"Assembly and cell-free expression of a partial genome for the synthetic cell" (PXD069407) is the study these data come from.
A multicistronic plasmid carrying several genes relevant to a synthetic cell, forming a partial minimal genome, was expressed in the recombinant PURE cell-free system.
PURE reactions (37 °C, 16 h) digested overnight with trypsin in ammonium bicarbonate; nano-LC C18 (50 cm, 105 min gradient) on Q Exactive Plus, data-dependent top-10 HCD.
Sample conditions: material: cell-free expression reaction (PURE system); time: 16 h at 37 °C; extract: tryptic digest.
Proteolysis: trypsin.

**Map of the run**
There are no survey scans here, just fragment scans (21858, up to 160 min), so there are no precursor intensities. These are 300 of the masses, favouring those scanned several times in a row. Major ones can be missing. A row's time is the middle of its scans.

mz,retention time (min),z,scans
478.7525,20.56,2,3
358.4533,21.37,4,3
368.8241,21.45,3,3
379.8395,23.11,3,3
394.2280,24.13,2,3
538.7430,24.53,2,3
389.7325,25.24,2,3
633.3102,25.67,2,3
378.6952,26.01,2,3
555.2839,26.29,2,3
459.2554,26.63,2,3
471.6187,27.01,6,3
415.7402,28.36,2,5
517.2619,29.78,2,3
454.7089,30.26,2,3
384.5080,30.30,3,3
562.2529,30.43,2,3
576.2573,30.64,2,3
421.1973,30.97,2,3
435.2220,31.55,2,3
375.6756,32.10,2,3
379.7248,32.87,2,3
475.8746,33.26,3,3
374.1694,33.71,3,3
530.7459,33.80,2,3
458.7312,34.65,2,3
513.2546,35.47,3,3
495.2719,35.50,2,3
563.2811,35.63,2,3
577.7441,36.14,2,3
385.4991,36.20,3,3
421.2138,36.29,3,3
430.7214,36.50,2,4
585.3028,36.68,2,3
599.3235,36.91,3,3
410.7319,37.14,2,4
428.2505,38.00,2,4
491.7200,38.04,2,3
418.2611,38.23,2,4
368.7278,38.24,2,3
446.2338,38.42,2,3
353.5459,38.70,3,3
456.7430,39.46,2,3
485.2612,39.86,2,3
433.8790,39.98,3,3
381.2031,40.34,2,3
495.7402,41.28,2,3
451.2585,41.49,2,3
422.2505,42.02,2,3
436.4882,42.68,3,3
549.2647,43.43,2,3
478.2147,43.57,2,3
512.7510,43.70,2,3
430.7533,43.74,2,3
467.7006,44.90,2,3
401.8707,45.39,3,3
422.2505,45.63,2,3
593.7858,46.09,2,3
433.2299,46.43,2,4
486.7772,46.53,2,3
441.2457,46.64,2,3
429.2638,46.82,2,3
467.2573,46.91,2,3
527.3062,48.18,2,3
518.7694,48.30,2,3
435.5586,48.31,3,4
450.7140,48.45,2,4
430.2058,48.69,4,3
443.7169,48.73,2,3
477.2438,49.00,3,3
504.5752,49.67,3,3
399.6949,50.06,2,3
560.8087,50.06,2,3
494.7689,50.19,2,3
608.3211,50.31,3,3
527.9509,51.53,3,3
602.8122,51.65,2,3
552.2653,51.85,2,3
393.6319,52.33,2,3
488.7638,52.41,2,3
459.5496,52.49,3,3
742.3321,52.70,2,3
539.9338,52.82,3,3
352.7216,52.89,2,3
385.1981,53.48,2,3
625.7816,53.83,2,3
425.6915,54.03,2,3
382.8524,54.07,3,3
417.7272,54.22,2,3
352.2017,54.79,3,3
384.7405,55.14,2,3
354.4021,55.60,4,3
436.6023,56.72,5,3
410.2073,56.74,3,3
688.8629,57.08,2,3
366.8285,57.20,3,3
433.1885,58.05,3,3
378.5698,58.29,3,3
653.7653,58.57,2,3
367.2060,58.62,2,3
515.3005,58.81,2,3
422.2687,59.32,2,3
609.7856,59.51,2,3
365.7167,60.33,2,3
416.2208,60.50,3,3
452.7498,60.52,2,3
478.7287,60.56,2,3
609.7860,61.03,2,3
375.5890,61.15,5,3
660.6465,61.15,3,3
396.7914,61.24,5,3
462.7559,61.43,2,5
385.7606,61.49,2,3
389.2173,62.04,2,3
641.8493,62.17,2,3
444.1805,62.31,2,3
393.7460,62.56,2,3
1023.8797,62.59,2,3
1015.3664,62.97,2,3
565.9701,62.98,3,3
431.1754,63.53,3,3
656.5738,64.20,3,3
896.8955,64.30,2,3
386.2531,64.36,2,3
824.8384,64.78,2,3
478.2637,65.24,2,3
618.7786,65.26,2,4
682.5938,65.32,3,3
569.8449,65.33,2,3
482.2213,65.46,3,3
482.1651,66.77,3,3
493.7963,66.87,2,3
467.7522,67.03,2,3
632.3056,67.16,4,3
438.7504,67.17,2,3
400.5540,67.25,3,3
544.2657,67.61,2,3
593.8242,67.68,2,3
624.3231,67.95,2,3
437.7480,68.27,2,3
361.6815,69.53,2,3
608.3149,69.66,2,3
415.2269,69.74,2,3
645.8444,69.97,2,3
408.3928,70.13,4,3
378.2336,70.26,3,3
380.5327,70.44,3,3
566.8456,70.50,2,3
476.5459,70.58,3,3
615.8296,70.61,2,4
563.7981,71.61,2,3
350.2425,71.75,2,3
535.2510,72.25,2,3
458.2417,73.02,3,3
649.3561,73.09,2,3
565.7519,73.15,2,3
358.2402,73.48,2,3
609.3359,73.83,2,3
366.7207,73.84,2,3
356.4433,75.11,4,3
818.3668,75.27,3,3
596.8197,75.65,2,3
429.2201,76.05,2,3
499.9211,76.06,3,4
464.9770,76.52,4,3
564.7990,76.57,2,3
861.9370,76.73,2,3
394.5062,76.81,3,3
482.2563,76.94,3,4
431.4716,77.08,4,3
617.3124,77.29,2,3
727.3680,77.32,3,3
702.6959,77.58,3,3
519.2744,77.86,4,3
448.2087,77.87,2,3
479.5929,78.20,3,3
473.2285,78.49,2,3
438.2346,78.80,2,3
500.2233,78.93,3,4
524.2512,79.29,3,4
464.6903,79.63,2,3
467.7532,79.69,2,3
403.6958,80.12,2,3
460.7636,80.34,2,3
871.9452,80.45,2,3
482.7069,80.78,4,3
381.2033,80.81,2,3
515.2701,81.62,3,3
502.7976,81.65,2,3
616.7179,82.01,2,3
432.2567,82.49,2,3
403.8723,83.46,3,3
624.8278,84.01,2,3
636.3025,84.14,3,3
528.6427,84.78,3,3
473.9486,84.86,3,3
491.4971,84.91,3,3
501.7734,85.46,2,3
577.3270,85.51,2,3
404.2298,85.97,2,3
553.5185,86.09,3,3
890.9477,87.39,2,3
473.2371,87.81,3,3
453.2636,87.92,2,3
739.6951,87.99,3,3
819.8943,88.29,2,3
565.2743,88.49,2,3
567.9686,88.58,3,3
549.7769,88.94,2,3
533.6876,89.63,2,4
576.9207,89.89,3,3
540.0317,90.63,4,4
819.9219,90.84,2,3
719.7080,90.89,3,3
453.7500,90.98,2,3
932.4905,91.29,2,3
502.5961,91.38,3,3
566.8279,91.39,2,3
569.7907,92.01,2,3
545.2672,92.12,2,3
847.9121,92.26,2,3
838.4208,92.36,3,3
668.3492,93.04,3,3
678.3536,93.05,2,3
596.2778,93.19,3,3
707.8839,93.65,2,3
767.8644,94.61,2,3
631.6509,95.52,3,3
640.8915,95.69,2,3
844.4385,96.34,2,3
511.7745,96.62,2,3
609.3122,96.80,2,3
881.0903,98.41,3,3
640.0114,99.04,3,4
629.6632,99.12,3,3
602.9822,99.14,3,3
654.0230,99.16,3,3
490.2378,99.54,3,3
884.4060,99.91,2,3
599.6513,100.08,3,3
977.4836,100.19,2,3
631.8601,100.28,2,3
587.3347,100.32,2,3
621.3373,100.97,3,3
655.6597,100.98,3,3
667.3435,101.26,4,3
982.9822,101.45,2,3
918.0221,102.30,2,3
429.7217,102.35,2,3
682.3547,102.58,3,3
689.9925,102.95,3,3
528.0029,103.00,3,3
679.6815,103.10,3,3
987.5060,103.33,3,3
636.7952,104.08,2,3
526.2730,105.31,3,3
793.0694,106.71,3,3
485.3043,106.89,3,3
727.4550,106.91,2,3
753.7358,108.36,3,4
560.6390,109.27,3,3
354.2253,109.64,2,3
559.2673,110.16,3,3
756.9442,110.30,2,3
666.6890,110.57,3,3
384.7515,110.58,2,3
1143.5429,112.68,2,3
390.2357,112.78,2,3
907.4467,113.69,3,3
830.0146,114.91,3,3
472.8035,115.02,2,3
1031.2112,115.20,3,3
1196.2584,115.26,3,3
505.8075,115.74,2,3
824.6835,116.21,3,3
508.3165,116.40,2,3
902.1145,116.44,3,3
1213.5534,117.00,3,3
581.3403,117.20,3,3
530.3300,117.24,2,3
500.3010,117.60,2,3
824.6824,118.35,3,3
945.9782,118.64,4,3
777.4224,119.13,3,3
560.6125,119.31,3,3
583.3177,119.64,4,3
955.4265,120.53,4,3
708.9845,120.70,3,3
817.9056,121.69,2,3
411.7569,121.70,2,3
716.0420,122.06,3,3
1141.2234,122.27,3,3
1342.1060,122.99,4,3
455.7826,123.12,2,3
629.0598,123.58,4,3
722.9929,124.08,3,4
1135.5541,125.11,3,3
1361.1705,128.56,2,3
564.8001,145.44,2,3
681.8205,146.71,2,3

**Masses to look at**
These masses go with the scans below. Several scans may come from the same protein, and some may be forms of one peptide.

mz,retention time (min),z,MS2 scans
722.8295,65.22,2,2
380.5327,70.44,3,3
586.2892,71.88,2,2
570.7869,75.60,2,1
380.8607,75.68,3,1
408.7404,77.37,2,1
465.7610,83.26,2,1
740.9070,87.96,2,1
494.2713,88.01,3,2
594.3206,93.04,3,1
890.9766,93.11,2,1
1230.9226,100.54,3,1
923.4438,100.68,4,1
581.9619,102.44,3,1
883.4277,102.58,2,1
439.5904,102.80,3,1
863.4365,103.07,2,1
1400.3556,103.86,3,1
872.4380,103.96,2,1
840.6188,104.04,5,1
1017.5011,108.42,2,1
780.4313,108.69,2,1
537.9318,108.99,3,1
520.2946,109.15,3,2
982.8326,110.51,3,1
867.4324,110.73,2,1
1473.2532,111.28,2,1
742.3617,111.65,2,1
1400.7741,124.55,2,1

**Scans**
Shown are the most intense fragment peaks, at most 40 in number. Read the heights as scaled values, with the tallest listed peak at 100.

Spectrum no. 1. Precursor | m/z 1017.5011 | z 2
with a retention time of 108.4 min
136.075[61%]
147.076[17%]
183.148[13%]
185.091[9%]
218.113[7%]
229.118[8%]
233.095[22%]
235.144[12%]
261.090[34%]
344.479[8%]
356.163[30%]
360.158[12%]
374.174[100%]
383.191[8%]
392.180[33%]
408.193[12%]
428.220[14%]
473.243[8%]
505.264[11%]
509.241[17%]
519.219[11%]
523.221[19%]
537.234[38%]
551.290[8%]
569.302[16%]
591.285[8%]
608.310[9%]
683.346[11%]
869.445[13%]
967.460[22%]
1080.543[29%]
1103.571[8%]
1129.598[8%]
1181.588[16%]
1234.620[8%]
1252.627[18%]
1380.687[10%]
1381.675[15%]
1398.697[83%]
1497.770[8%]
Peptide: EMIYVPGDLFSVNHLTAQ
Confidence: firm
Source protein: Phosphatidylserine decarboxylase proenzyme (psd, P0A8K3, Escherichia coli)
What each peak is: 136.075 [immonium Y] | 147.076 [y1] | 218.113 [y2] | 229.118 [DL internal] | 233.095 [a2] | 261.090 [b2] | 356.163 [b3-H2O] | 374.174 [b3] | 383.191 [PGDL internal] | 408.193 [MIY internal] | 509.241 [a4] | 537.234 [b4] | 551.290 [y5-H2O] | 569.302 [y5] | 683.346 [y6] | 869.445 [y8] | 1129.598 [y10] | 1380.687 [y13-H2O] | 1381.675 [y13-NH3] | 1398.697 [y13] | 1497.770 [y14]

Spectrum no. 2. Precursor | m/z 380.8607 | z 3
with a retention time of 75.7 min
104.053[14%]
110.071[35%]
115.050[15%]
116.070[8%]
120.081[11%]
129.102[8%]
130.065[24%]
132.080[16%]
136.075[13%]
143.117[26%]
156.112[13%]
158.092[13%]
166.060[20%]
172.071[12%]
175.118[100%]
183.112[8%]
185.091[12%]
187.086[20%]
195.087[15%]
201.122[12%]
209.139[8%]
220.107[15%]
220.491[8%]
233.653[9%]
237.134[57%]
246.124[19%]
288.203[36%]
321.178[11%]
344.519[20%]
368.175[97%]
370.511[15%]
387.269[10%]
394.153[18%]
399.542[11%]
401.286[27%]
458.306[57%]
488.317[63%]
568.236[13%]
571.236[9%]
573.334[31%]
Peptide: VHMPCN(deam)GILR
Confidence: firm
Source protein: Phosphatidylserine decarboxylase proenzyme (psd, P0A8K3, Escherichia coli)
What each peak is: 104.053 [immonium M] | 110.071 [immonium H] | 158.092 [y1-NH3] | 175.118 [y1] | 209.139 [a2] | 237.134 [b2] | 288.203 [y2] | 368.175 [b3] | 401.286 [y3] | 458.306 [y4] | 568.236 [b5] | 573.334 [y5]

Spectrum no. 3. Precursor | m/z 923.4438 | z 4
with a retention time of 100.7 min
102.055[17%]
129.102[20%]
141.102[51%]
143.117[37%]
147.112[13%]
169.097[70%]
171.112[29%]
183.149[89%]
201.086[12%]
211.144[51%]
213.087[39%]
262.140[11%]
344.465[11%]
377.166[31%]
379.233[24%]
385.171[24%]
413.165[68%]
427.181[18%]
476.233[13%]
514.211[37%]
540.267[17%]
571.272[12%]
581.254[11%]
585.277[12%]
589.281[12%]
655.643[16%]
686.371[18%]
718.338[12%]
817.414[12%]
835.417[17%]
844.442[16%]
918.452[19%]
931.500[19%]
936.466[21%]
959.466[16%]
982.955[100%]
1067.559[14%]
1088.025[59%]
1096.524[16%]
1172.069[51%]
Peptide: AVSTETFVTPDAEPAPLPAEEIEAEHDASPLVDDK
Confidence: good
Source protein: Phosphatidylserine decarboxylase proenzyme (psd, P0A8K3, Escherichia coli)
What each peak is: 102.055 [immonium E] | 129.102 [y1-H2O] | 141.102 [PA-CO internal] | 143.117 [a2] | 147.112 [y1] | 169.097 [PA internal] | 171.112 [b2] | 183.149 [PL-CO internal] | 201.086 [AE internal] | 211.144 [PL internal] | 213.087 [PD internal] | 262.140 [y2] | 377.166 [y3] | 379.233 [PAPL internal] | 385.171 [TPDA internal] | 413.165 [PDAE internal] | 427.181 [PAEE internal] | 476.233 [y4] | 540.267 [PAEEI internal] | 571.272 [b6-H2O] | 581.254 [PDAEPA internal] | 589.281 [b6] | 655.643 [y18+++] | 686.371 [y6] | 718.338 [b7-H2O] | 817.414 [b8-H2O] | 835.417 [b8] | 844.442 [y8] | 918.452 [b9-H2O] | 936.466 [b9] | 959.466 [y9] | 982.955 [y18++] | 1088.025 [y20++] | 1096.524 [y10] | 1172.069 [y22++]

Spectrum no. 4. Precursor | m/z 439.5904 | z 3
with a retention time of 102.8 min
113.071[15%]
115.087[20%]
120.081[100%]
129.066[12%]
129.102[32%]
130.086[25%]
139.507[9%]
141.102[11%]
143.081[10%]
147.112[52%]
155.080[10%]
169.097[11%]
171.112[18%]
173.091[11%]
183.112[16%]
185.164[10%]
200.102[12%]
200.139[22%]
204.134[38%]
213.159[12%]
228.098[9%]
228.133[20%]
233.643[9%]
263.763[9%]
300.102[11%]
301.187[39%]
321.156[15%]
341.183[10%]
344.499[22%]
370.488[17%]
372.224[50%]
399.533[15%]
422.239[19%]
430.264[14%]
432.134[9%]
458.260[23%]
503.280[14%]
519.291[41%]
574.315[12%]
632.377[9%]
Peptide: LGSTVINLFAPGK
Confidence: firm
Source protein: Phosphatidylserine decarboxylase proenzyme (psd, P0A8K3, Escherichia coli)
What each peak is: 120.081 [immonium F] | 129.102 [y1-H2O] | 130.086 [y1-NH3] | 141.102 [AP-CO internal] | 147.112 [y1] | 155.080 [PG internal] | 169.097 [AP internal] | 171.112 [b2] | 185.164 [VI-CO internal] | 200.139 [IN-CO internal] | 204.134 [y2] | 213.159 [VI internal] | 228.133 [IN internal] | 301.187 [y3] | 341.183 [b4-H2O] | 372.224 [y4] | 430.264 [a5] | 458.260 [b5] | 519.291 [y5] | 632.377 [y6]

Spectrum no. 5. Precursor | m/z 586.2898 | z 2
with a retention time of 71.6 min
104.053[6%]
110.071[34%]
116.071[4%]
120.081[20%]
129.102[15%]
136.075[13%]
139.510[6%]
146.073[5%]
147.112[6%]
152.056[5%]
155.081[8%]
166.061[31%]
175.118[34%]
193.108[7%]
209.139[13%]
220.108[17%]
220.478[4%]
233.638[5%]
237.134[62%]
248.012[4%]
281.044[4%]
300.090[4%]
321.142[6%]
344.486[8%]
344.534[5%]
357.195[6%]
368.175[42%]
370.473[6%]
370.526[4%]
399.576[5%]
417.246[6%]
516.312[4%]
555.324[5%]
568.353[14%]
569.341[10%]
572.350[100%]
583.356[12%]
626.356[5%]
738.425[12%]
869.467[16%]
Peptide: VHMPC(diox)NGILR
Confidence: tentative
Source protein: Phosphatidylserine decarboxylase proenzyme (psd, P0A8K3, Escherichia coli), if the peptide is right
What each peak is: 104.053 [immonium M] | 110.071 [immonium H] | 175.118 [y1] | 209.139 [a2] | 237.134 [b2] | 368.175 [b3] | 555.324 [y5-NH3] | 572.350 [y5]

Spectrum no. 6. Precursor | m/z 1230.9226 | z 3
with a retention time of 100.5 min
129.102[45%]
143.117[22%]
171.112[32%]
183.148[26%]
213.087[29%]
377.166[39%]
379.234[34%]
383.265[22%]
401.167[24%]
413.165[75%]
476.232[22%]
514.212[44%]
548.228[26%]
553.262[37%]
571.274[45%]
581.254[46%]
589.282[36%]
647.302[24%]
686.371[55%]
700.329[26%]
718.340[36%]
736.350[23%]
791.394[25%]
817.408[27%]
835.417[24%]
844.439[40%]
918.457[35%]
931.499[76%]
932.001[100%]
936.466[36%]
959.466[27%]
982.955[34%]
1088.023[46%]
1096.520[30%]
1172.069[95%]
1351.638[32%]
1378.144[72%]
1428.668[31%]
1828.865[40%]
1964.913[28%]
The same neutral mass as scan 3, in a different charge state and at about the same time. Shared peaks include that scan's y4, y6, y8, y9, y10, y18++, y20++ and y22++.
Peptide: AVSTETFVTPDAEPAPLPAEEIEAEHDASPLVDDK
Confidence: good
Source protein: Phosphatidylserine decarboxylase proenzyme (psd, P0A8K3, Escherichia coli)
What each peak is: 129.102 [y1-H2O] | 143.117 [a2] | 171.112 [b2] | 213.087 [PD internal] | 377.166 [y3] | 379.234 [PAPL internal] | 413.165 [PDAE internal] | 476.232 [y4] | 571.274 [b6-H2O] | 581.254 [PDAEPA internal] | 589.282 [b6] | 686.371 [y6] | 718.340 [b7-H2O] | 736.350 [b7] | 817.408 [b8-H2O] | 835.417 [b8] | 844.439 [y8] | 918.457 [b9-H2O] | 936.466 [b9] | 959.466 [y9] | 982.955 [y18++] | 1088.023 [y20++] | 1096.520 [y10] | 1172.069 [y22++] | 1378.144 [y26++] | 1428.668 [y27++] | 1964.913 [y18]

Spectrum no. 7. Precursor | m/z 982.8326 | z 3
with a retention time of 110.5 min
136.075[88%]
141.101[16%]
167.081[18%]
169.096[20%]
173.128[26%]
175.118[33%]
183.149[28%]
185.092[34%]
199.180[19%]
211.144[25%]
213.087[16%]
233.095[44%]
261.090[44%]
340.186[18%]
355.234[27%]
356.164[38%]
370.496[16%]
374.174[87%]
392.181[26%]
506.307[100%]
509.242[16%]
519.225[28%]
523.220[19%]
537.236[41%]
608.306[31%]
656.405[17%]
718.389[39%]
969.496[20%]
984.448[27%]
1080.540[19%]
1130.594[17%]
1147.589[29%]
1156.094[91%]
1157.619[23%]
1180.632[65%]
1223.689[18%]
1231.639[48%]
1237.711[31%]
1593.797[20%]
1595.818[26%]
Relative to scan 1, the neutral mass is about 912.49 Da heavier. The peaks in common include scan 1's b2, b3 and b4. Moved by the same mass: that scan's y2 to 1130.594 (y10 here), y6 to 1595.818 (y14 here).
Peptide: EMIYVPGDLFSVNHLTAQNVPN(deam)LFAR
Confidence: good
Source protein: Phosphatidylserine decarboxylase proenzyme (psd, P0A8K3, Escherichia coli)
What each peak is: 136.075 [immonium Y] | 175.118 [y1] | 185.092 [PN(deam)-CO internal] | 213.087 [PN(deam) internal] | 233.095 [a2] | 261.090 [b2] | 356.164 [b3-H2O] | 374.174 [b3] | 506.307 [y4] | 509.242 [a4] | 519.225 [b4-H2O] | 537.236 [b4] | 718.389 [y6] | 1130.594 [y10] | 1147.589 [y21-NH3++] | 1156.094 [y21++] | 1231.639 [y11] | 1595.818 [y14]

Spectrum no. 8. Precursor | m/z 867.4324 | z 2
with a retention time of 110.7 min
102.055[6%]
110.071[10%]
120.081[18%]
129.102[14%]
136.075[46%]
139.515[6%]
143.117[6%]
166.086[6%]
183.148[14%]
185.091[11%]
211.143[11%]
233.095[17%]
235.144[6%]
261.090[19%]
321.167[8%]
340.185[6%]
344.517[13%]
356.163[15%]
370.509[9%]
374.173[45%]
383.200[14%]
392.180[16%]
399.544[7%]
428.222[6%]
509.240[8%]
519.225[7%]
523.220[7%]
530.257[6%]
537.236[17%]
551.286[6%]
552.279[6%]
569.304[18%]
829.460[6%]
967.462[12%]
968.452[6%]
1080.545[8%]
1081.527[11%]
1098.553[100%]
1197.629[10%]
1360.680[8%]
Relative to scan 1, this peptide measures about 300.14 Da lighter. Recurring here: that scan's b2, b3 and b4. Moved by the same mass: scan 1's y6 to 383.200 (y3 here), y8 to 569.304 (y5 here), y10 to 829.460 (y7 here), y13 to 1098.553 (y10 here), y14 to 1197.629 (y11 here).
Peptide: EMIYVPGDLFSVNHL
Confidence: firm
Source protein: Phosphatidylserine decarboxylase proenzyme (psd, P0A8K3, Escherichia coli)
What each peak is: 102.055 [a1] | 110.071 [immonium H] | 120.081 [immonium F] | 136.075 [immonium Y] | 233.095 [a2] | 261.090 [b2] | 356.163 [b3-H2O] | 374.173 [b3] | 383.200 [y3] | 509.240 [a4] | 519.225 [b4-H2O] | 530.257 [PGDLF internal] | 537.236 [b4] | 551.286 [y5-H2O] | 552.279 [y5-NH3] | 569.304 [y5] | 829.460 [y7] | 1080.545 [y10-H2O] | 1081.527 [y10-NH3] | 1098.553 [y10] | 1197.629 [y11] | 1360.680 [y12]

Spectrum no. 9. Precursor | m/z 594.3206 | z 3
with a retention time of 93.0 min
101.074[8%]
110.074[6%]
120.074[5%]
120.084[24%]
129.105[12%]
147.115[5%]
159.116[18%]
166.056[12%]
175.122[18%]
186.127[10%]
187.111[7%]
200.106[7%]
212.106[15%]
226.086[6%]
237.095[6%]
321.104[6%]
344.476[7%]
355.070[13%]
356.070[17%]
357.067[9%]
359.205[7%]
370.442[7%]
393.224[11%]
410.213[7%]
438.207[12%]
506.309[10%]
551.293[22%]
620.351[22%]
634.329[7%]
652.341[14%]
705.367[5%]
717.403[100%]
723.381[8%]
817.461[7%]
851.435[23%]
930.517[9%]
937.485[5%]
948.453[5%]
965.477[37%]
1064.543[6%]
Peptide: SVNHLTAQNVPNLFAR
Confidence: firm
Source protein: Phosphatidylserine decarboxylase proenzyme (psd, P0A8K3, Escherichia coli)
What each peak is: 175.122 [y1] | 187.111 [b2] | 359.205 [y6++] | 393.224 [y3] | 410.213 [a4] | 438.207 [b4] | 506.309 [y4] | 551.293 [b5] | 620.351 [y5] | 634.329 [b6-H2O] | 652.341 [b6] | 705.367 [b7-H2O] | 717.403 [y6] | 723.381 [b7] | 851.435 [b8] | 930.517 [y8] | 937.485 [a9] | 948.453 [b9-NH3] | 965.477 [b9] | 1064.543 [b10]

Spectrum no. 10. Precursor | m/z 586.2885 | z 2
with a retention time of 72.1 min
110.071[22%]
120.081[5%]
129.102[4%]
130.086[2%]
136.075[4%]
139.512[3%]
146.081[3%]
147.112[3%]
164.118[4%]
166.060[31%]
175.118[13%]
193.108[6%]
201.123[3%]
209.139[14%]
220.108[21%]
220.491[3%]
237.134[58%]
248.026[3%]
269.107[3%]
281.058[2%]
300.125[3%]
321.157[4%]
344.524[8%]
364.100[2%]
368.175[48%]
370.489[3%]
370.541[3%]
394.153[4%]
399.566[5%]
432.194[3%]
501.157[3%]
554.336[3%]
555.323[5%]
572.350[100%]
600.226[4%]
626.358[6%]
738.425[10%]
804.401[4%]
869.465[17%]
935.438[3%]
Peptide: VHMPC(diox)NGILR
Confidence: speculative
Source protein: Phosphatidylserine decarboxylase proenzyme (psd, P0A8K3, Escherichia coli), if the peptide is right
What each peak is: 110.071 [immonium H] | 175.118 [y1] | 209.139 [a2] | 237.134 [b2] | 269.107 [HM internal] | 364.100 [MPC(diox) internal] | 368.175 [b3] | 501.157 [HMPC(diox) internal] | 555.323 [y5-NH3] | 572.350 [y5] | 600.226 [b5] | 804.401 [y7] | 935.438 [y8]

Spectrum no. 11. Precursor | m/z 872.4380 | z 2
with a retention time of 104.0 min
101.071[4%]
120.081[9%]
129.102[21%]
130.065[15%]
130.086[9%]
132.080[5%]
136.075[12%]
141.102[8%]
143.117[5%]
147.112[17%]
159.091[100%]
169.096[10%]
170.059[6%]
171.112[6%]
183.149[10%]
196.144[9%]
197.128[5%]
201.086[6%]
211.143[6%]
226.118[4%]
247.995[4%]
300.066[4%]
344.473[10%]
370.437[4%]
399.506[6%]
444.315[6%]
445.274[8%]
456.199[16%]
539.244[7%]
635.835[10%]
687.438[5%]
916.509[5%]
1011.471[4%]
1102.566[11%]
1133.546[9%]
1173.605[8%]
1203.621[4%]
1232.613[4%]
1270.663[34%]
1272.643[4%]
Peptide: WTWPAGENDGSVALLK
Confidence: good
Source protein: Phosphatidylserine decarboxylase proenzyme (psd, P0A8K3, Escherichia coli)
What each peak is: 129.102 [y1-H2O] | 130.086 [y1-NH3] | 141.102 [PA-CO internal] | 143.117 [VA-CO internal] | 147.112 [y1] | 159.091 [immonium W] | 169.096 [PA internal] | 171.112 [VA internal] | 226.118 [PAG internal] | 444.315 [y4] | 456.199 [b3-H2O] | 635.835 [y13++] | 687.438 [y7] | 916.509 [y9] | 1102.566 [y11] | 1173.605 [y12] | 1270.663 [y13]

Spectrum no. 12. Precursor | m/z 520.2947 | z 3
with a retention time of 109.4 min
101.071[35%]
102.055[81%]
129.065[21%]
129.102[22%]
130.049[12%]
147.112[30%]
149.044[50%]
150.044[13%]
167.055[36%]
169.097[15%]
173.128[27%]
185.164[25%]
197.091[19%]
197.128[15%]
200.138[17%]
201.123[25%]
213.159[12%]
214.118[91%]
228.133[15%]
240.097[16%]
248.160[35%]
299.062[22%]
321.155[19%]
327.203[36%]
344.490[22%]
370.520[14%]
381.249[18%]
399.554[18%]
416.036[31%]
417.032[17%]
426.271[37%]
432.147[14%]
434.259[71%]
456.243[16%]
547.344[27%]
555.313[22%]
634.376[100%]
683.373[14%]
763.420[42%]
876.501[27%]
Peptide: VNLVEQLESLSVTK
Confidence: firm
Source protein: Phosphatidylserine decarboxylase proenzyme (psd, P0A8K3, Escherichia coli)
What each peak is: 101.071 [immonium Q] | 102.055 [immonium E] | 129.102 [y1-H2O] | 147.112 [y1] | 173.128 [SL-CO internal] | 185.164 [LV-CO internal] | 197.091 [b2-NH3] | 200.138 [NL-CO internal] | 201.123 [SL internal] | 213.159 [LV internal] | 214.118 [b2] | 228.133 [NL internal] | 248.160 [y2] | 327.203 [b3] | 426.271 [b4] | 434.259 [y4] | 456.243 [NLVE internal] | 547.344 [y5] | 555.313 [b5] | 634.376 [y6] | 683.373 [b6] | 763.420 [y7] | 876.501 [y8]

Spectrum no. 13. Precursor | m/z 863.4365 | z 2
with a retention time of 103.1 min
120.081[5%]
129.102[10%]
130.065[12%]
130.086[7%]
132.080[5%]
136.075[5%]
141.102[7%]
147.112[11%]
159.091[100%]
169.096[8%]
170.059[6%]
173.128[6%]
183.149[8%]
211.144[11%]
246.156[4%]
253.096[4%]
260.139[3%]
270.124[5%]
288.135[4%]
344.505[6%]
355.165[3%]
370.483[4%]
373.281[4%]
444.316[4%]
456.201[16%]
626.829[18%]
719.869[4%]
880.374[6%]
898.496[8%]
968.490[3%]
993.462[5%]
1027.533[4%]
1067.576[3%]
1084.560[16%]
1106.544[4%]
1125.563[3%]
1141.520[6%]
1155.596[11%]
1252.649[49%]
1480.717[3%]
Relative to scan 11, the neutral mass is about 18.00 Da lighter. Shared peaks include that scan's y1 and y4. Shifted by that mass, divided by the ion's charge: that scan's y9 to 898.496, y11 to 1084.560, y12 to 1155.596, y13 to 1252.649, y13++ to 626.829.
Peptide: WTWPAGEND(-h2o)GSVALLK
Confidence: fair
Alternative assignments: WTWPAGENDGS(-h2o)VALLK - speculative
The doubt is over which residue is modified.
Source protein: Phosphatidylserine decarboxylase proenzyme (psd, P0A8K3, Escherichia coli)
What each peak is under the best match: 129.102 [y1-H2O] | 130.086 [y1-NH3] | 141.102 [PA-CO internal] | 147.112 [y1] | 159.091 [immonium W] | 169.096 [PA internal] | 260.139 [a2] | 270.124 [b2-H2O] | 288.135 [b2] | 373.281 [y3] | 444.316 [y4] | 456.201 [b3-H2O] | 626.829 [y13++] | 719.869 [y14++] | 898.496 [y9] | 1027.533 [y10] | 1084.560 [y11] | 1155.596 [y12] | 1252.649 [y13]

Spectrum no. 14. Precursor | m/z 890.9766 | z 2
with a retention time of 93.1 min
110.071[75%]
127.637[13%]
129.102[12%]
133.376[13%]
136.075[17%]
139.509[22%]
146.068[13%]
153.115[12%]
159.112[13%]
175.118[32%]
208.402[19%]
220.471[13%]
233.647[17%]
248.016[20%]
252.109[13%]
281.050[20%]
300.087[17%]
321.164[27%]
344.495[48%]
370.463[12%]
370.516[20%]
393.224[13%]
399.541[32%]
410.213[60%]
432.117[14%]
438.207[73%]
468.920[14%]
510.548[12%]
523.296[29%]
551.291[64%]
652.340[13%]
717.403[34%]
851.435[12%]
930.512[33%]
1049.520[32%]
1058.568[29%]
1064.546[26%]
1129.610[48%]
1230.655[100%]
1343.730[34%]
The same neutral mass as scan 9, at another charge and at about the same time. Shared peaks include that scan's b5, b6, b8, b10, y1, y3, y6 and y8.
Peptide: SVNHLTAQNVPNLFAR
Confidence: firm
Source protein: Phosphatidylserine decarboxylase proenzyme (psd, P0A8K3, Escherichia coli)
What each peak is: 110.071 [immonium H] | 159.112 [a2] | 175.118 [y1] | 252.109 [NH internal] | 393.224 [y3] | 410.213 [a4] | 438.207 [b4] | 523.296 [a5] | 551.291 [b5] | 652.340 [b6] | 717.403 [y6] | 851.435 [b8] | 930.512 [y8] | 1058.568 [y9] | 1064.546 [b10] | 1129.610 [y10] | 1230.655 [y11] | 1343.730 [y12]

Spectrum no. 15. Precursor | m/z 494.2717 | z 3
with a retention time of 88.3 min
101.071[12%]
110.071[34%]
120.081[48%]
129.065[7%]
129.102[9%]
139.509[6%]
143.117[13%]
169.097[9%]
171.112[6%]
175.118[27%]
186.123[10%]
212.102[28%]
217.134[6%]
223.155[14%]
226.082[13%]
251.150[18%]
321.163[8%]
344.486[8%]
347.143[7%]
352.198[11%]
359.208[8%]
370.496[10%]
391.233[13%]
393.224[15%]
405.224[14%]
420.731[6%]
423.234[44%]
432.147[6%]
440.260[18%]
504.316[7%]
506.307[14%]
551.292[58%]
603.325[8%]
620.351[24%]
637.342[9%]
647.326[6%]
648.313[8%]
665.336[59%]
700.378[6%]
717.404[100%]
Relative to scan 14, this peptide measures about 300.15 Da lighter. Recurring here: scan 14's y1, y3 and y6. Shifted by that mass: scan 14's b5 to 251.150 (b2 here), b6 to 352.198 (b3 here), b8 to 551.292 (b5 here).
Peptide: HLTAQNVPNLFAR
Confidence: firm
Source protein: Phosphatidylserine decarboxylase proenzyme (psd, P0A8K3, Escherichia coli)
What each peak is: 101.071 [immonium Q] | 110.071 [immonium H] | 120.081 [immonium F] | 175.118 [y1] | 212.102 [PN internal] | 223.155 [a2] | 251.150 [b2] | 352.198 [b3] | 359.208 [y6++] | 393.224 [y3] | 405.224 [b4-H2O] | 423.234 [b4] | 506.307 [y4] | 551.292 [b5] | 603.325 [y5-NH3] | 620.351 [y5] | 637.342 [a6] | 647.326 [b6-H2O] | 648.313 [b6-NH3] | 665.336 [b6] | 700.378 [y6-NH3] | 717.404 [y6]

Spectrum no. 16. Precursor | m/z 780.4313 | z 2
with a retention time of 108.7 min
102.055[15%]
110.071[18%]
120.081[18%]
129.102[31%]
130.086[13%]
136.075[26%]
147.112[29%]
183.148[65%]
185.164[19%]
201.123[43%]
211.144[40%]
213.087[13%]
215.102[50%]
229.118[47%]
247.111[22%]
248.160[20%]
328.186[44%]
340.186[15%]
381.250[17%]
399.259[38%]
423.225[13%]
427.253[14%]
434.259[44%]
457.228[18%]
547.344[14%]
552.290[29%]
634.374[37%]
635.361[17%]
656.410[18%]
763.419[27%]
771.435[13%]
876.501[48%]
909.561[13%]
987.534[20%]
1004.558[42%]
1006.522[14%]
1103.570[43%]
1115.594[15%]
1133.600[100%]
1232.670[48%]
Relative to scan 12, the neutral mass is about 0.99 Da heavier. The peaks in common include scan 12's y1, y2, y4, y5, y6, y7 and y8. Moved by the same mass: that scan's b2 to 215.102, b3 to 328.186, b4 to 427.253.
Peptide: VN(deam)LVEQLESLSVTK
Confidence: firm
Source protein: Phosphatidylserine decarboxylase proenzyme (psd, P0A8K3, Escherichia coli)
What each peak is: 102.055 [immonium E] | 129.102 [y1-H2O] | 130.086 [y1-NH3] | 147.112 [y1] | 201.123 [SL internal] | 215.102 [b2] | 229.118 [N(deam)L internal] | 248.160 [y2] | 328.186 [b3] | 399.259 [a4] | 427.253 [b4] | 434.259 [y4] | 457.228 [N(deam)LVE internal] | 547.344 [y5] | 634.374 [y6] | 763.419 [y7] | 876.501 [y8] | 987.534 [y9-NH3] | 1004.558 [y9] | 1115.594 [y10-H2O] | 1133.600 [y10] | 1232.670 [y11]

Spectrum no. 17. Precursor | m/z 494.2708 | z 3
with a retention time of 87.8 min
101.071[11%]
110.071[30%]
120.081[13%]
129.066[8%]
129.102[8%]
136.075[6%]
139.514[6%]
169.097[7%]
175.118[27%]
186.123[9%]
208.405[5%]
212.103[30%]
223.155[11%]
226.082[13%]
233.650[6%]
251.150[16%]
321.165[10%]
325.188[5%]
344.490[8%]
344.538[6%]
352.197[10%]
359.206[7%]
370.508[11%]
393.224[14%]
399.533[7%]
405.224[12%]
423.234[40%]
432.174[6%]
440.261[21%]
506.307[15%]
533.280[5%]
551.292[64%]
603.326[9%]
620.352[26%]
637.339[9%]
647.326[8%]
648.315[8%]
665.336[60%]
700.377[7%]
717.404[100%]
Same precursor as scan 15. Recurring here: scan 15's b5, b6, y1, y3, y4, y5, y6 and y6++.
Peptide: HLTAQNVPNLFAR
Confidence: firm
Source protein: Phosphatidylserine decarboxylase proenzyme (psd, P0A8K3, Escherichia coli)
What each peak is: 101.071 [immonium Q] | 110.071 [immonium H] | 120.081 [immonium F] | 175.118 [y1] | 212.103 [PN internal] | 223.155 [a2] | 251.150 [b2] | 325.188 [PNL internal] | 352.197 [b3] | 359.206 [y6++] | 393.224 [y3] | 405.224 [b4-H2O] | 423.234 [b4] | 506.307 [y4] | 533.280 [b5-H2O] | 551.292 [b5] | 603.326 [y5-NH3] | 620.352 [y5] | 637.339 [a6] | 647.326 [b6-H2O] | 648.315 [b6-NH3] | 665.336 [b6] | 700.377 [y6-NH3] | 717.404 [y6]

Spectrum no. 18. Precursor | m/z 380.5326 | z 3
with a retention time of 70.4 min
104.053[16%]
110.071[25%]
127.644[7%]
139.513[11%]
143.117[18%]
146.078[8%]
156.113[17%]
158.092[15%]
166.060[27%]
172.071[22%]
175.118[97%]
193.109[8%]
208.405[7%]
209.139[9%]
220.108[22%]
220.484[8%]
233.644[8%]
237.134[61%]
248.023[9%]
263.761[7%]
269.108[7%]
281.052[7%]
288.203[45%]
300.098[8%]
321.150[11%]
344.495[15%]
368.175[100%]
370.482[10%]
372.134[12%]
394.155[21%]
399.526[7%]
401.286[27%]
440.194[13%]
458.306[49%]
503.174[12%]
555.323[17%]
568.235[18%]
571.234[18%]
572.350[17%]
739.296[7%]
Compared with scan 2, the neutral mass is about 0.98 Da lighter. Shared peaks include scan 2's b2, b3, b5, y1, y2, y3 and y4. Moved by the same mass: scan 2's y5 to 572.350.
Peptide: VHMPCNGILR
Confidence: firm
Source protein: Phosphatidylserine decarboxylase proenzyme (psd, P0A8K3, Escherichia coli)
What each peak is: 104.053 [immonium M] | 110.071 [immonium H] | 158.092 [y1-NH3] | 172.071 [NG internal] | 175.118 [y1] | 209.139 [a2] | 237.134 [b2] | 269.108 [HM internal] | 288.203 [y2] | 368.175 [b3] | 372.134 [PCNG internal] | 401.286 [y3] | 458.306 [y4] | 555.323 [y5-NH3] | 568.235 [b5] | 572.350 [y5] | 739.296 [b7]

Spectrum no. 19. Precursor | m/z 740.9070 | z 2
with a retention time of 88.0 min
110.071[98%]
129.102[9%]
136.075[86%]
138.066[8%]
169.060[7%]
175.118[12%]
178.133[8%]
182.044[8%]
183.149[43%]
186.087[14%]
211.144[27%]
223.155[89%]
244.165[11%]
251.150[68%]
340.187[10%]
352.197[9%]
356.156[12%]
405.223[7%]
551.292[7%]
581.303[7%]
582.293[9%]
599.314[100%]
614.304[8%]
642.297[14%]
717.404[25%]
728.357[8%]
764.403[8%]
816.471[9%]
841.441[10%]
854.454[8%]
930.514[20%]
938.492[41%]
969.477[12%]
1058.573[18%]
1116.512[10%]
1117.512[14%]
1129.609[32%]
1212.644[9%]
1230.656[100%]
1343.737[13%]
Same neutral mass as scan 15, at another charge and at about the same time. Shared peaks include that scan's b2, b3, b5, y1 and y6.
Peptide: HLTAQNVPNLFAR
Confidence: firm
Source protein: Phosphatidylserine decarboxylase proenzyme (psd, P0A8K3, Escherichia coli)
What each peak is: 110.071 [immonium H] | 175.118 [y1] | 223.155 [a2] | 251.150 [b2] | 352.197 [b3] | 405.223 [b4-H2O] | 551.292 [b5] | 717.404 [y6] | 764.403 [b7] | 816.471 [y7] | 930.514 [y8] | 1058.573 [y9] | 1129.609 [y10] | 1212.644 [y11-H2O] | 1230.656 [y11] | 1343.737 [y12]

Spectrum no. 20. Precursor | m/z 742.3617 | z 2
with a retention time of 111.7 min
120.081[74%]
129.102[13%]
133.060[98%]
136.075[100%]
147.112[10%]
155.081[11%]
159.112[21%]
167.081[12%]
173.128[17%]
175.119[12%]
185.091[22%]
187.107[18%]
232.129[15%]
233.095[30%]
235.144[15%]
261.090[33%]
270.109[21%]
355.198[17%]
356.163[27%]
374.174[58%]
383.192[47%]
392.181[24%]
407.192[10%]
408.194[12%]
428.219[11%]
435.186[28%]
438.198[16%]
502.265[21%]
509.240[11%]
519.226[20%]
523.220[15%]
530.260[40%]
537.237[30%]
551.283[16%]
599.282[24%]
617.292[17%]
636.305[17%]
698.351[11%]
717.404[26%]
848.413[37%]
Compared with scan 8, this peptide measures about 250.14 Da lighter. Shared peaks include scan 8's b2, b3 and b4. Shifted by that mass: that scan's y3 to 133.060 (y1 here), y10 to 848.413 (y8 here).
Peptide: EMIYVPGDLFSVN
Confidence: firm
Source protein: Phosphatidylserine decarboxylase proenzyme (psd, P0A8K3, Escherichia coli)
What each peak is: 120.081 [immonium F] | 133.060 [y1] | 136.075 [immonium Y] | 155.081 [PG internal] | 159.112 [SV-CO internal] | 187.107 [SV internal] | 232.129 [y2] | 233.095 [a2] | 261.090 [b2] | 270.109 [PGD internal] | 356.163 [b3-H2O] | 374.174 [b3] | 383.192 [PGDL internal] | 408.194 [MIY internal] | 509.240 [a4] | 519.226 [b4-H2O] | 530.260 [PGDLF internal] | 537.237 [b4] | 617.292 [PGDLFS internal] | 636.305 [b5] | 848.413 [y8]

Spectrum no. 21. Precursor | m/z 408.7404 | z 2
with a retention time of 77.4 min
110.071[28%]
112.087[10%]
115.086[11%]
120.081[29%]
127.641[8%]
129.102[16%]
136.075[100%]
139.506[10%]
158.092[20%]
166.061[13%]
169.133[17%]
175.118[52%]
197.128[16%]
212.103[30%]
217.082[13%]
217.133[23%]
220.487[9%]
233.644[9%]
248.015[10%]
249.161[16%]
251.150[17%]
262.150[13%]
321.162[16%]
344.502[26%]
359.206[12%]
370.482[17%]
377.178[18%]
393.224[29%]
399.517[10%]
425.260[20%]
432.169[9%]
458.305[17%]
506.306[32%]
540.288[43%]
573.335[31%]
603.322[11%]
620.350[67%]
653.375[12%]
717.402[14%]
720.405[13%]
Compared with scan 17, the neutral mass is about 664.32 Da lighter. The peaks in common include that scan's y1, y3, y4, y5, y6 and y6++.
Peptide: VPNLFAR
Confidence: firm
Source protein: Phosphatidylserine decarboxylase proenzyme (psd, P0A8K3, Escherichia coli)
What each peak is: 112.087 [immonium R-NH3] | 120.081 [immonium F] | 158.092 [y1-NH3] | 169.133 [a2] | 175.118 [y1] | 197.128 [b2] | 359.206 [y6++] | 393.224 [y3] | 506.306 [y4] | 603.322 [y5-NH3] | 620.350 [y5] | 717.402 [y6]

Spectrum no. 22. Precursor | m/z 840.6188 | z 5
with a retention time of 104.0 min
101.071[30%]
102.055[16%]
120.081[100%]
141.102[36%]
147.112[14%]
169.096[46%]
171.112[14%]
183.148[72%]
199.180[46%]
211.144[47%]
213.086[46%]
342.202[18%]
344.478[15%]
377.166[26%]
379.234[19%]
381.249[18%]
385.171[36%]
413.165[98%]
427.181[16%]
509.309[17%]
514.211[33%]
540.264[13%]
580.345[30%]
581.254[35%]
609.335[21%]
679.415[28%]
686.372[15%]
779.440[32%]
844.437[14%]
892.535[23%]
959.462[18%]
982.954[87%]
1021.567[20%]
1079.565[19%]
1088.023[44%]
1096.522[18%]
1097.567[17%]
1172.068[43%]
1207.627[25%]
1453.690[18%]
Against scan 3, this peptide measures about 508.31 Da heavier. Shared peaks include that scan's y3, y6, y8, y9, y10, y18++, y20++ and y22++. Moved by the same mass: that scan's b2 to 679.415 (b7 here).
Peptide: IGQPLAVSTETFVTPDAEPAPLPAEEIEAEHDASPLVDDK
Confidence: good
Source protein: Phosphatidylserine decarboxylase proenzyme (psd, P0A8K3, Escherichia coli)
What each peak is: 101.071 [immonium Q] | 102.055 [immonium E] | 120.081 [immonium F] | 141.102 [PA-CO internal] | 147.112 [y1] | 169.096 [PA internal] | 171.112 [b2] | 183.148 [PL-CO internal] | 211.144 [PL internal] | 213.086 [PD internal] | 377.166 [y3] | 379.234 [PAPL internal] | 381.249 [PLAV internal] | 385.171 [TPDA internal] | 413.165 [PDAE internal] | 427.181 [PAEE internal] | 509.309 [b5] | 540.264 [PAEEI internal] | 580.345 [b6] | 581.254 [PDAEPA internal] | 679.415 [b7] | 686.372 [y6] | 844.437 [y8] | 959.462 [y9] | 982.954 [y18++] | 1079.565 [b11-H2O] | 1088.023 [y20++] | 1096.522 [y10] | 1097.567 [b11] | 1172.068 [y22++]
Looks chimeric with: LIDMGEEIGLATVYR (2+), giving 342.202 [b3] | 609.335 [y5] | 779.440 [y7] | 1021.567 [y9] | 1207.627 [y11] | 1453.690 [y13]

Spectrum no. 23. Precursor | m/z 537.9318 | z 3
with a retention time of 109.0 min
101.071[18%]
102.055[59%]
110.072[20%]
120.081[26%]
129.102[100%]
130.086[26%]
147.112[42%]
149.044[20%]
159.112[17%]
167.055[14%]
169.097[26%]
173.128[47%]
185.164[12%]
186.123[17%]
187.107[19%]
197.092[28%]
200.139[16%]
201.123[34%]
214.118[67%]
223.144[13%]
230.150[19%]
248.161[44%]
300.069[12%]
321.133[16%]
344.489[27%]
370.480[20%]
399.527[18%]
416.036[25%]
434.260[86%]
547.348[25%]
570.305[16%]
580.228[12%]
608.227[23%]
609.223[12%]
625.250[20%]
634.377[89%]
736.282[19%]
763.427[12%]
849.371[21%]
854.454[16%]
Against scan 12, the neutral mass is about 52.91 Da heavier. Recurring here: that scan's b2, y1, y2, y4, y5, y6 and y7. Moved by the same mass: scan 12's b5 to 608.227, b6 to 736.282.
Peptide: VNLVEQLESLSVTK with an iron(III) ion in place of three protons (+52.911 Da); the site is not settled
Confidence: good
Source protein: Phosphatidylserine decarboxylase proenzyme (psd, P0A8K3, Escherichia coli)
What each peak is: 101.071 [immonium Q] | 102.055 [immonium E] | 129.102 [y1-H2O] | 130.086 [y1-NH3] | 147.112 [y1] | 159.112 [SV-CO internal] | 169.097 [SV-H2O internal] | 173.128 [SL-CO internal] | 186.123 [a2] | 187.107 [SV internal] | 197.092 [b2-NH3] | 201.123 [SL internal] | 214.118 [b2] | 230.150 [y2-H2O] | 248.161 [y2] | 434.260 [y4] | 547.348 [y5] | 580.228 [a5] | 608.227 [b5] | 634.377 [y6] | 736.282 [b6] | 763.427 [y7] | 849.371 [b7]

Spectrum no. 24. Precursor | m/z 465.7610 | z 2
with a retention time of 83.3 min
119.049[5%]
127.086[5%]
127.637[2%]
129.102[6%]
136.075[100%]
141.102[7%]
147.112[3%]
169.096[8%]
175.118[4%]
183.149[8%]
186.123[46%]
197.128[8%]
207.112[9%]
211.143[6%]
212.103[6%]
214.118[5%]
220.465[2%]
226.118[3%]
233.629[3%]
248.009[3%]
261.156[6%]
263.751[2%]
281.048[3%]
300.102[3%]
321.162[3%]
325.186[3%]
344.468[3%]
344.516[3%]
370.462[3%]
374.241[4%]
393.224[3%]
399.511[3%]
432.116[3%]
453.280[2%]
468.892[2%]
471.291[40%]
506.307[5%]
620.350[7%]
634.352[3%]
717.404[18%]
Relative to scan 21, this peptide measures about 114.04 Da heavier. Shared peaks include scan 21's y1, y3, y4, y5 and y6.
Peptide: NVPNLFAR
Confidence: good
Source protein: Phosphatidylserine decarboxylase proenzyme (psd, P0A8K3, Escherichia coli)
What each peak is: 175.118 [y1] | 186.123 [a2] | 214.118 [b2] | 325.186 [PNL internal] | 393.224 [y3] | 506.307 [y4] | 620.350 [y5] | 717.404 [y6]

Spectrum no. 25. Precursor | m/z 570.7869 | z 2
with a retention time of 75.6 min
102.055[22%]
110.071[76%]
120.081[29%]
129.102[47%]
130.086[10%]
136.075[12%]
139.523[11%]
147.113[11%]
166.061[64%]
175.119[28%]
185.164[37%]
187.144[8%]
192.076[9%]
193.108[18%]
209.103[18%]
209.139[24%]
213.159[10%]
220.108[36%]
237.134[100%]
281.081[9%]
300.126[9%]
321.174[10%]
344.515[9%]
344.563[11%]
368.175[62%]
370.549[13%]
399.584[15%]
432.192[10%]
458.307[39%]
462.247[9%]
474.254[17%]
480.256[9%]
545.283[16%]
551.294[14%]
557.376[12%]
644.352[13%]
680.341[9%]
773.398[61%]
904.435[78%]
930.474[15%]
The same neutral mass as scan 2, at another charge and at about the same time. Recurring here: that scan's b2, b3, y1 and y4.
Peptide: VHMPCN(deam)GILR
Confidence: fair
Source protein: Phosphatidylserine decarboxylase proenzyme (psd, P0A8K3, Escherichia coli), if the peptide is right
What each peak is: 110.071 [immonium H] | 175.119 [y1] | 209.139 [a2] | 237.134 [b2] | 368.175 [b3] | 458.307 [y4] | 773.398 [y7] | 904.435 [y8]

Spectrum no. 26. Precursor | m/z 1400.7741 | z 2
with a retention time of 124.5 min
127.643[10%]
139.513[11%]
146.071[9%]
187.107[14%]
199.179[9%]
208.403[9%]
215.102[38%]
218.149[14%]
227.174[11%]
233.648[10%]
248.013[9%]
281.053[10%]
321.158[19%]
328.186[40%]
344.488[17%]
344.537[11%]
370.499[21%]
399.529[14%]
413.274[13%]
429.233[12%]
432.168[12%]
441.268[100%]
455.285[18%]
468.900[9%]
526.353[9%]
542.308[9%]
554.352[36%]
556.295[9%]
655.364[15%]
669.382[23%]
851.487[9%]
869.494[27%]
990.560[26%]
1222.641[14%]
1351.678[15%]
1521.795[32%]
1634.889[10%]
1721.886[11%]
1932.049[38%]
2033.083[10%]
Peptide: DVLLLDVTPLSLGIETMGGVMTTLIAK
Confidence: firm
Source protein: Chaperone protein DnaK (dnaK, P0A6Z0, Escherichia coli)
What each peak is: 187.107 [a2] | 199.179 [LL-CO internal] | 215.102 [b2] | 218.149 [y2] | 227.174 [LL internal] | 328.186 [b3] | 413.274 [a4] | 429.233 [LDVT internal] | 441.268 [b4] | 455.285 [LLLD internal] | 554.352 [b5] | 669.382 [b6] | 851.487 [b8-H2O] | 869.494 [b8] | 990.560 [y10] | 1222.641 [y12] | 1351.678 [y13] | 1521.795 [y15] | 1634.889 [y16] | 1932.049 [y19] | 2033.083 [y20]

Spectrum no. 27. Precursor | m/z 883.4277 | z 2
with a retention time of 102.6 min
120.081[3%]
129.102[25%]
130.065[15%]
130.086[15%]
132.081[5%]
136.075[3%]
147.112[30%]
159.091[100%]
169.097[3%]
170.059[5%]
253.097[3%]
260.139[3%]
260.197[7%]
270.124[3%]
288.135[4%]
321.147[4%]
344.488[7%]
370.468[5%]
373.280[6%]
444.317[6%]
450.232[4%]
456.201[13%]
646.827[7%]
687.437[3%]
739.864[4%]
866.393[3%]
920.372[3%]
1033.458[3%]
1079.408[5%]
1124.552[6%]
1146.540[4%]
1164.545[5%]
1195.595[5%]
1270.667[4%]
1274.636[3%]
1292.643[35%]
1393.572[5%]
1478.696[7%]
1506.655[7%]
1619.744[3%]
Relative to scan 11, this peptide measures about 21.98 Da heavier. Recurring here: that scan's y1, y4 and y7. Shifted by that mass, divided by the ion's charge: scan 11's y11 to 1124.552, y12 to 1195.595, y13 to 1292.643, y13++ to 646.827.
Peptide: WTWPAGENDGSVALLK, carrying a sodium ion in place of a proton (+21.982 Da) at an undetermined site
Confidence: good
Source protein: Phosphatidylserine decarboxylase proenzyme (psd, P0A8K3, Escherichia coli)
What each peak is: 129.102 [y1-H2O] | 130.086 [y1-NH3] | 147.112 [y1] | 159.091 [immonium W] | 169.097 [PA internal] | 260.139 [a2] | 260.197 [y2] | 270.124 [b2-H2O] | 288.135 [b2] | 373.280 [y3] | 444.317 [y4] | 456.201 [b3-H2O] | 646.827 [y13++] | 687.437 [y7] | 739.864 [y14++] | 1079.408 [b9] | 1124.552 [y11] | 1195.595 [y12] | 1274.636 [y13-H2O] | 1292.643 [y13] | 1393.572 [b13] | 1506.655 [b14] | 1619.744 [b15]

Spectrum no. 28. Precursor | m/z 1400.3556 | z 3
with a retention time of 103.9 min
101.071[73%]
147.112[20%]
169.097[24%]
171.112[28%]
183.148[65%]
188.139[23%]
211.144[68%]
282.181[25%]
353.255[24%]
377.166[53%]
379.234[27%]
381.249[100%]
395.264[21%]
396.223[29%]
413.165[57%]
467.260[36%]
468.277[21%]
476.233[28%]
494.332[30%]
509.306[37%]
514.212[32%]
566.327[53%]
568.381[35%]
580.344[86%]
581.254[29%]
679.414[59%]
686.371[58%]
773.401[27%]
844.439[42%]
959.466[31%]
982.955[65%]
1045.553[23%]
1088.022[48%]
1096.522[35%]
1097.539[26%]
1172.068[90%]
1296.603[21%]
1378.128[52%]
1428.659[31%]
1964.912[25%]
The same neutral mass as scan 22, at another charge and at about the same time. The peaks in common include that scan's y3, y6, y8, y9, y10, y18++, y20++ and y22++.
Peptide: IGQPLAVSTETFVTPDAEPAPLPAEEIEAEHDASPLVDDK
Confidence: good
Source protein: Phosphatidylserine decarboxylase proenzyme (psd, P0A8K3, Escherichia coli)
What each peak is: 101.071 [immonium Q] | 147.112 [y1] | 169.097 [PA internal] | 171.112 [b2] | 183.148 [PL-CO internal] | 211.144 [PL internal] | 282.181 [PLA internal] | 377.166 [y3] | 379.234 [PAPL internal] | 381.249 [PLAV internal] | 396.223 [b4] | 413.165 [PDAE internal] | 468.277 [PLAVS internal] | 476.233 [y4] | 509.306 [b5] | 580.344 [b6] | 581.254 [PDAEPA internal] | 679.414 [b7] | 686.371 [y6] | 773.401 [y7] | 844.439 [y8] | 959.466 [y9] | 982.955 [y18++] | 1088.022 [y20++] | 1096.522 [y10] | 1172.068 [y22++] | 1296.603 [y12] | 1428.659 [y27++] | 1964.912 [y18]

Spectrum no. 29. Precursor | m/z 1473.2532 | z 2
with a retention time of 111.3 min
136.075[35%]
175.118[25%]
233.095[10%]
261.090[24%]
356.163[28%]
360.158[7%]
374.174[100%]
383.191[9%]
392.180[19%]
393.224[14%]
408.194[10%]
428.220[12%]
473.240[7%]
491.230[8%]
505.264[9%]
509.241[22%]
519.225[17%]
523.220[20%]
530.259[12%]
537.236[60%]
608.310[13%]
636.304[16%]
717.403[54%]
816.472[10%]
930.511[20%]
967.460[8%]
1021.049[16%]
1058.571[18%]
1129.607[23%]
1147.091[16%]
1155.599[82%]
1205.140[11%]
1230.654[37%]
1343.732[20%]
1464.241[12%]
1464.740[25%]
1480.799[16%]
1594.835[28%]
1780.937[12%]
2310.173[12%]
Against scan 7, this peptide measures about 0.98 Da lighter. Recurring here: that scan's b2, b3, b4 and y1. Shifted by that mass, divided by the ion's charge: scan 7's y6 to 717.403, y10 to 1129.607, y11 to 1230.654, y14 to 1594.835, y21++ to 1155.599.
Peptide: EMIYVPGDLFSVNHLTAQNVPNLFAR
Confidence: firm
Source protein: Phosphatidylserine decarboxylase proenzyme (psd, P0A8K3, Escherichia coli)
What each peak is: 136.075 [immonium Y] | 175.118 [y1] | 233.095 [a2] | 261.090 [b2] | 356.163 [b3-H2O] | 374.174 [b3] | 383.191 [PGDL internal] | 393.224 [y3] | 408.194 [MIY internal] | 509.241 [a4] | 519.225 [b4-H2O] | 530.259 [PGDLF internal] | 537.236 [b4] | 608.310 [a5] | 636.304 [b5] | 717.403 [y6] | 816.472 [y7] | 930.511 [y8] | 1021.049 [y18++] | 1058.571 [y9] | 1129.607 [y10] | 1147.091 [y21-NH3++] | 1155.599 [y21++] | 1205.140 [y22++] | 1230.654 [y11] | 1343.732 [y12] | 1464.241 [precursor-H2O++] | 1464.740 [precursor-NH3++] | 1480.799 [y13] | 1594.835 [y14] | 1780.937 [y16] | 2310.173 [y21]

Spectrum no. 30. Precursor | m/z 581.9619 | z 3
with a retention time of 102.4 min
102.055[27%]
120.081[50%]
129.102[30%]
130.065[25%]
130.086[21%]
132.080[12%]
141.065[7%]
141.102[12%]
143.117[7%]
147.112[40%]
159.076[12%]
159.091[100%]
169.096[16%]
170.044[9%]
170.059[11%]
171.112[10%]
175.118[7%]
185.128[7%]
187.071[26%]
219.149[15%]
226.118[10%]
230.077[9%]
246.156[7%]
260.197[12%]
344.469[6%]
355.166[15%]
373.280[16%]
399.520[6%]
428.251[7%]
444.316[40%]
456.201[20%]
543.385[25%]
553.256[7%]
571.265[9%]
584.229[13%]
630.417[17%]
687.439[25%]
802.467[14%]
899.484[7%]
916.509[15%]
The same neutral mass as scan 11, in a different charge state, but 2 min earlier. Shared peaks include scan 11's y1, y4, y7 and y9.
Peptide: WTWPAGENDGSVALLK
Confidence: firm
Source protein: Phosphatidylserine decarboxylase proenzyme (psd, P0A8K3, Escherichia coli)
What each peak is: 102.055 [immonium E] | 129.102 [y1-H2O] | 130.086 [y1-NH3] | 141.102 [PA-CO internal] | 143.117 [VA-CO internal] | 147.112 [y1] | 159.076 [GE-CO internal] | 159.091 [immonium W] | 169.096 [PA internal] | 171.112 [VA internal] | 185.128 [AL internal] | 187.071 [GE internal] | 226.118 [PAG internal] | 230.077 [ND internal] | 260.197 [y2] | 373.280 [y3] | 444.316 [y4] | 456.201 [b3-H2O] | 543.385 [y5] | 553.256 [b4-H2O] | 571.265 [b4] | 584.229 [PAGEND internal] | 630.417 [y6] | 687.439 [y7] | 802.467 [y8] | 899.484 [y9-NH3] | 916.509 [y9]

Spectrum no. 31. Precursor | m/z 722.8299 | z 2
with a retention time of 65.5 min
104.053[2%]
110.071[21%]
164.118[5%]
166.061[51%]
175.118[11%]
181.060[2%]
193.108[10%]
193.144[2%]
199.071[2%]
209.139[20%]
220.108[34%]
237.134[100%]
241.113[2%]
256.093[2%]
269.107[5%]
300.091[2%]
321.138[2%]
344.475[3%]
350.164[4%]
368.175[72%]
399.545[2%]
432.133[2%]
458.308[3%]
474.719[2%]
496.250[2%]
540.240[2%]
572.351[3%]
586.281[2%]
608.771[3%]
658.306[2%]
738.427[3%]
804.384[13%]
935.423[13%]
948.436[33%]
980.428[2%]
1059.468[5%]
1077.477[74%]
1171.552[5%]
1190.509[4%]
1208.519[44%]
Against scan 18, this peptide measures about 305.07 Da heavier. The peaks in common include scan 18's b2, b3, y1, y4 and y5.
Peptide: VHMPC(gsh)NGILR
Confidence: good
Source protein: Phosphatidylserine decarboxylase proenzyme (psd, P0A8K3, Escherichia coli)
What each peak is: 104.053 [immonium M] | 110.071 [immonium H] | 175.118 [y1] | 209.139 [a2] | 237.134 [b2] | 241.113 [HM-CO internal] | 269.107 [HM internal] | 350.164 [b3-H2O] | 368.175 [b3] | 458.308 [y4] | 572.351 [y5] | 980.428 [y6] | 1077.477 [y7] | 1208.519 [y8]

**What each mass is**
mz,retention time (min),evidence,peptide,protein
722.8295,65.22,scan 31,VHMPC(gsh)NGILR,psd
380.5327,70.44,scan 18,VHMPCNGILR,psd
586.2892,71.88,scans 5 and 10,VHMPC(diox)NGILR (only a guess),"psd, if the peptide is right"
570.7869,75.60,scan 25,VHMPCN(deam)GILR (uncertain),"psd, if the peptide is right"
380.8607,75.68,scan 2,VHMPCN(deam)GILR,psd
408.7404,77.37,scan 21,VPNLFAR,psd
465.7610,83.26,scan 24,NVPNLFAR,psd
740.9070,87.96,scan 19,HLTAQNVPNLFAR,psd
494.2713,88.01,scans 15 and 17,HLTAQNVPNLFAR,psd
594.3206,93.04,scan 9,SVNHLTAQNVPNLFAR,psd
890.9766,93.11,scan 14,SVNHLTAQNVPNLFAR,psd
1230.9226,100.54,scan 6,AVSTETFVTPDAEPAPLPAEEIEAEHDASPLVDDK,psd
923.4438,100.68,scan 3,AVSTETFVTPDAEPAPLPAEEIEAEHDASPLVDDK,psd
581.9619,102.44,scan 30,WTWPAGENDGSVALLK,psd
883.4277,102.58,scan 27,"WTWPAGENDGSVALLK plus a sodium ion in place of a proton (+21.982 Da), site not determined",psd
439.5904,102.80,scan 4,LGSTVINLFAPGK,psd
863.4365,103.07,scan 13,WTWPAGEND(-h2o)GSVALLK (site uncertain),psd
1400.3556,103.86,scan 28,IGQPLAVSTETFVTPDAEPAPLPAEEIEAEHDASPLVDDK,psd
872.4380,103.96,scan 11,WTWPAGENDGSVALLK,psd
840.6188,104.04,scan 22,IGQPLAVSTETFVTPDAEPAPLPAEEIEAEHDASPLVDDK,psd
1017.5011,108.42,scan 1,EMIYVPGDLFSVNHLTAQ,psd
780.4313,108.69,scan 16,VN(deam)LVEQLESLSVTK,psd
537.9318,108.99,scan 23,"VNLVEQLESLSVTK and an iron(III) ion in place of three protons (+52.911 Da), position not fixed by the fragments",psd
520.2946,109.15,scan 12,VNLVEQLESLSVTK,psd
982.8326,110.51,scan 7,EMIYVPGDLFSVNHLTAQNVPN(deam)LFAR,psd
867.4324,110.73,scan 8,EMIYVPGDLFSVNHL,psd
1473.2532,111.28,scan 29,EMIYVPGDLFSVNHLTAQNVPNLFAR,psd
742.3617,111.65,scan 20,EMIYVPGDLFSVN,psd
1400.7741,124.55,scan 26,DVLLLDVTPLSLGIETMGGVMTTLIAK,dnaK

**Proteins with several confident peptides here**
- Scans 1, 2, 3, 4, 6, 7, 8, 9, 11, 12, 13, 14, 15, 16, 17, 18, 19, 20, 21, 22, 23, 24, 27, 28, 29, 30 and 31: 14 peptides of Phosphatidylserine decarboxylase proenzyme (psd, P0A8K3, Escherichia coli). These scans cover residues 146-181, 228-243 and 252-318 of its 322 residues. Scans 5, 10 and 25 may belong here too.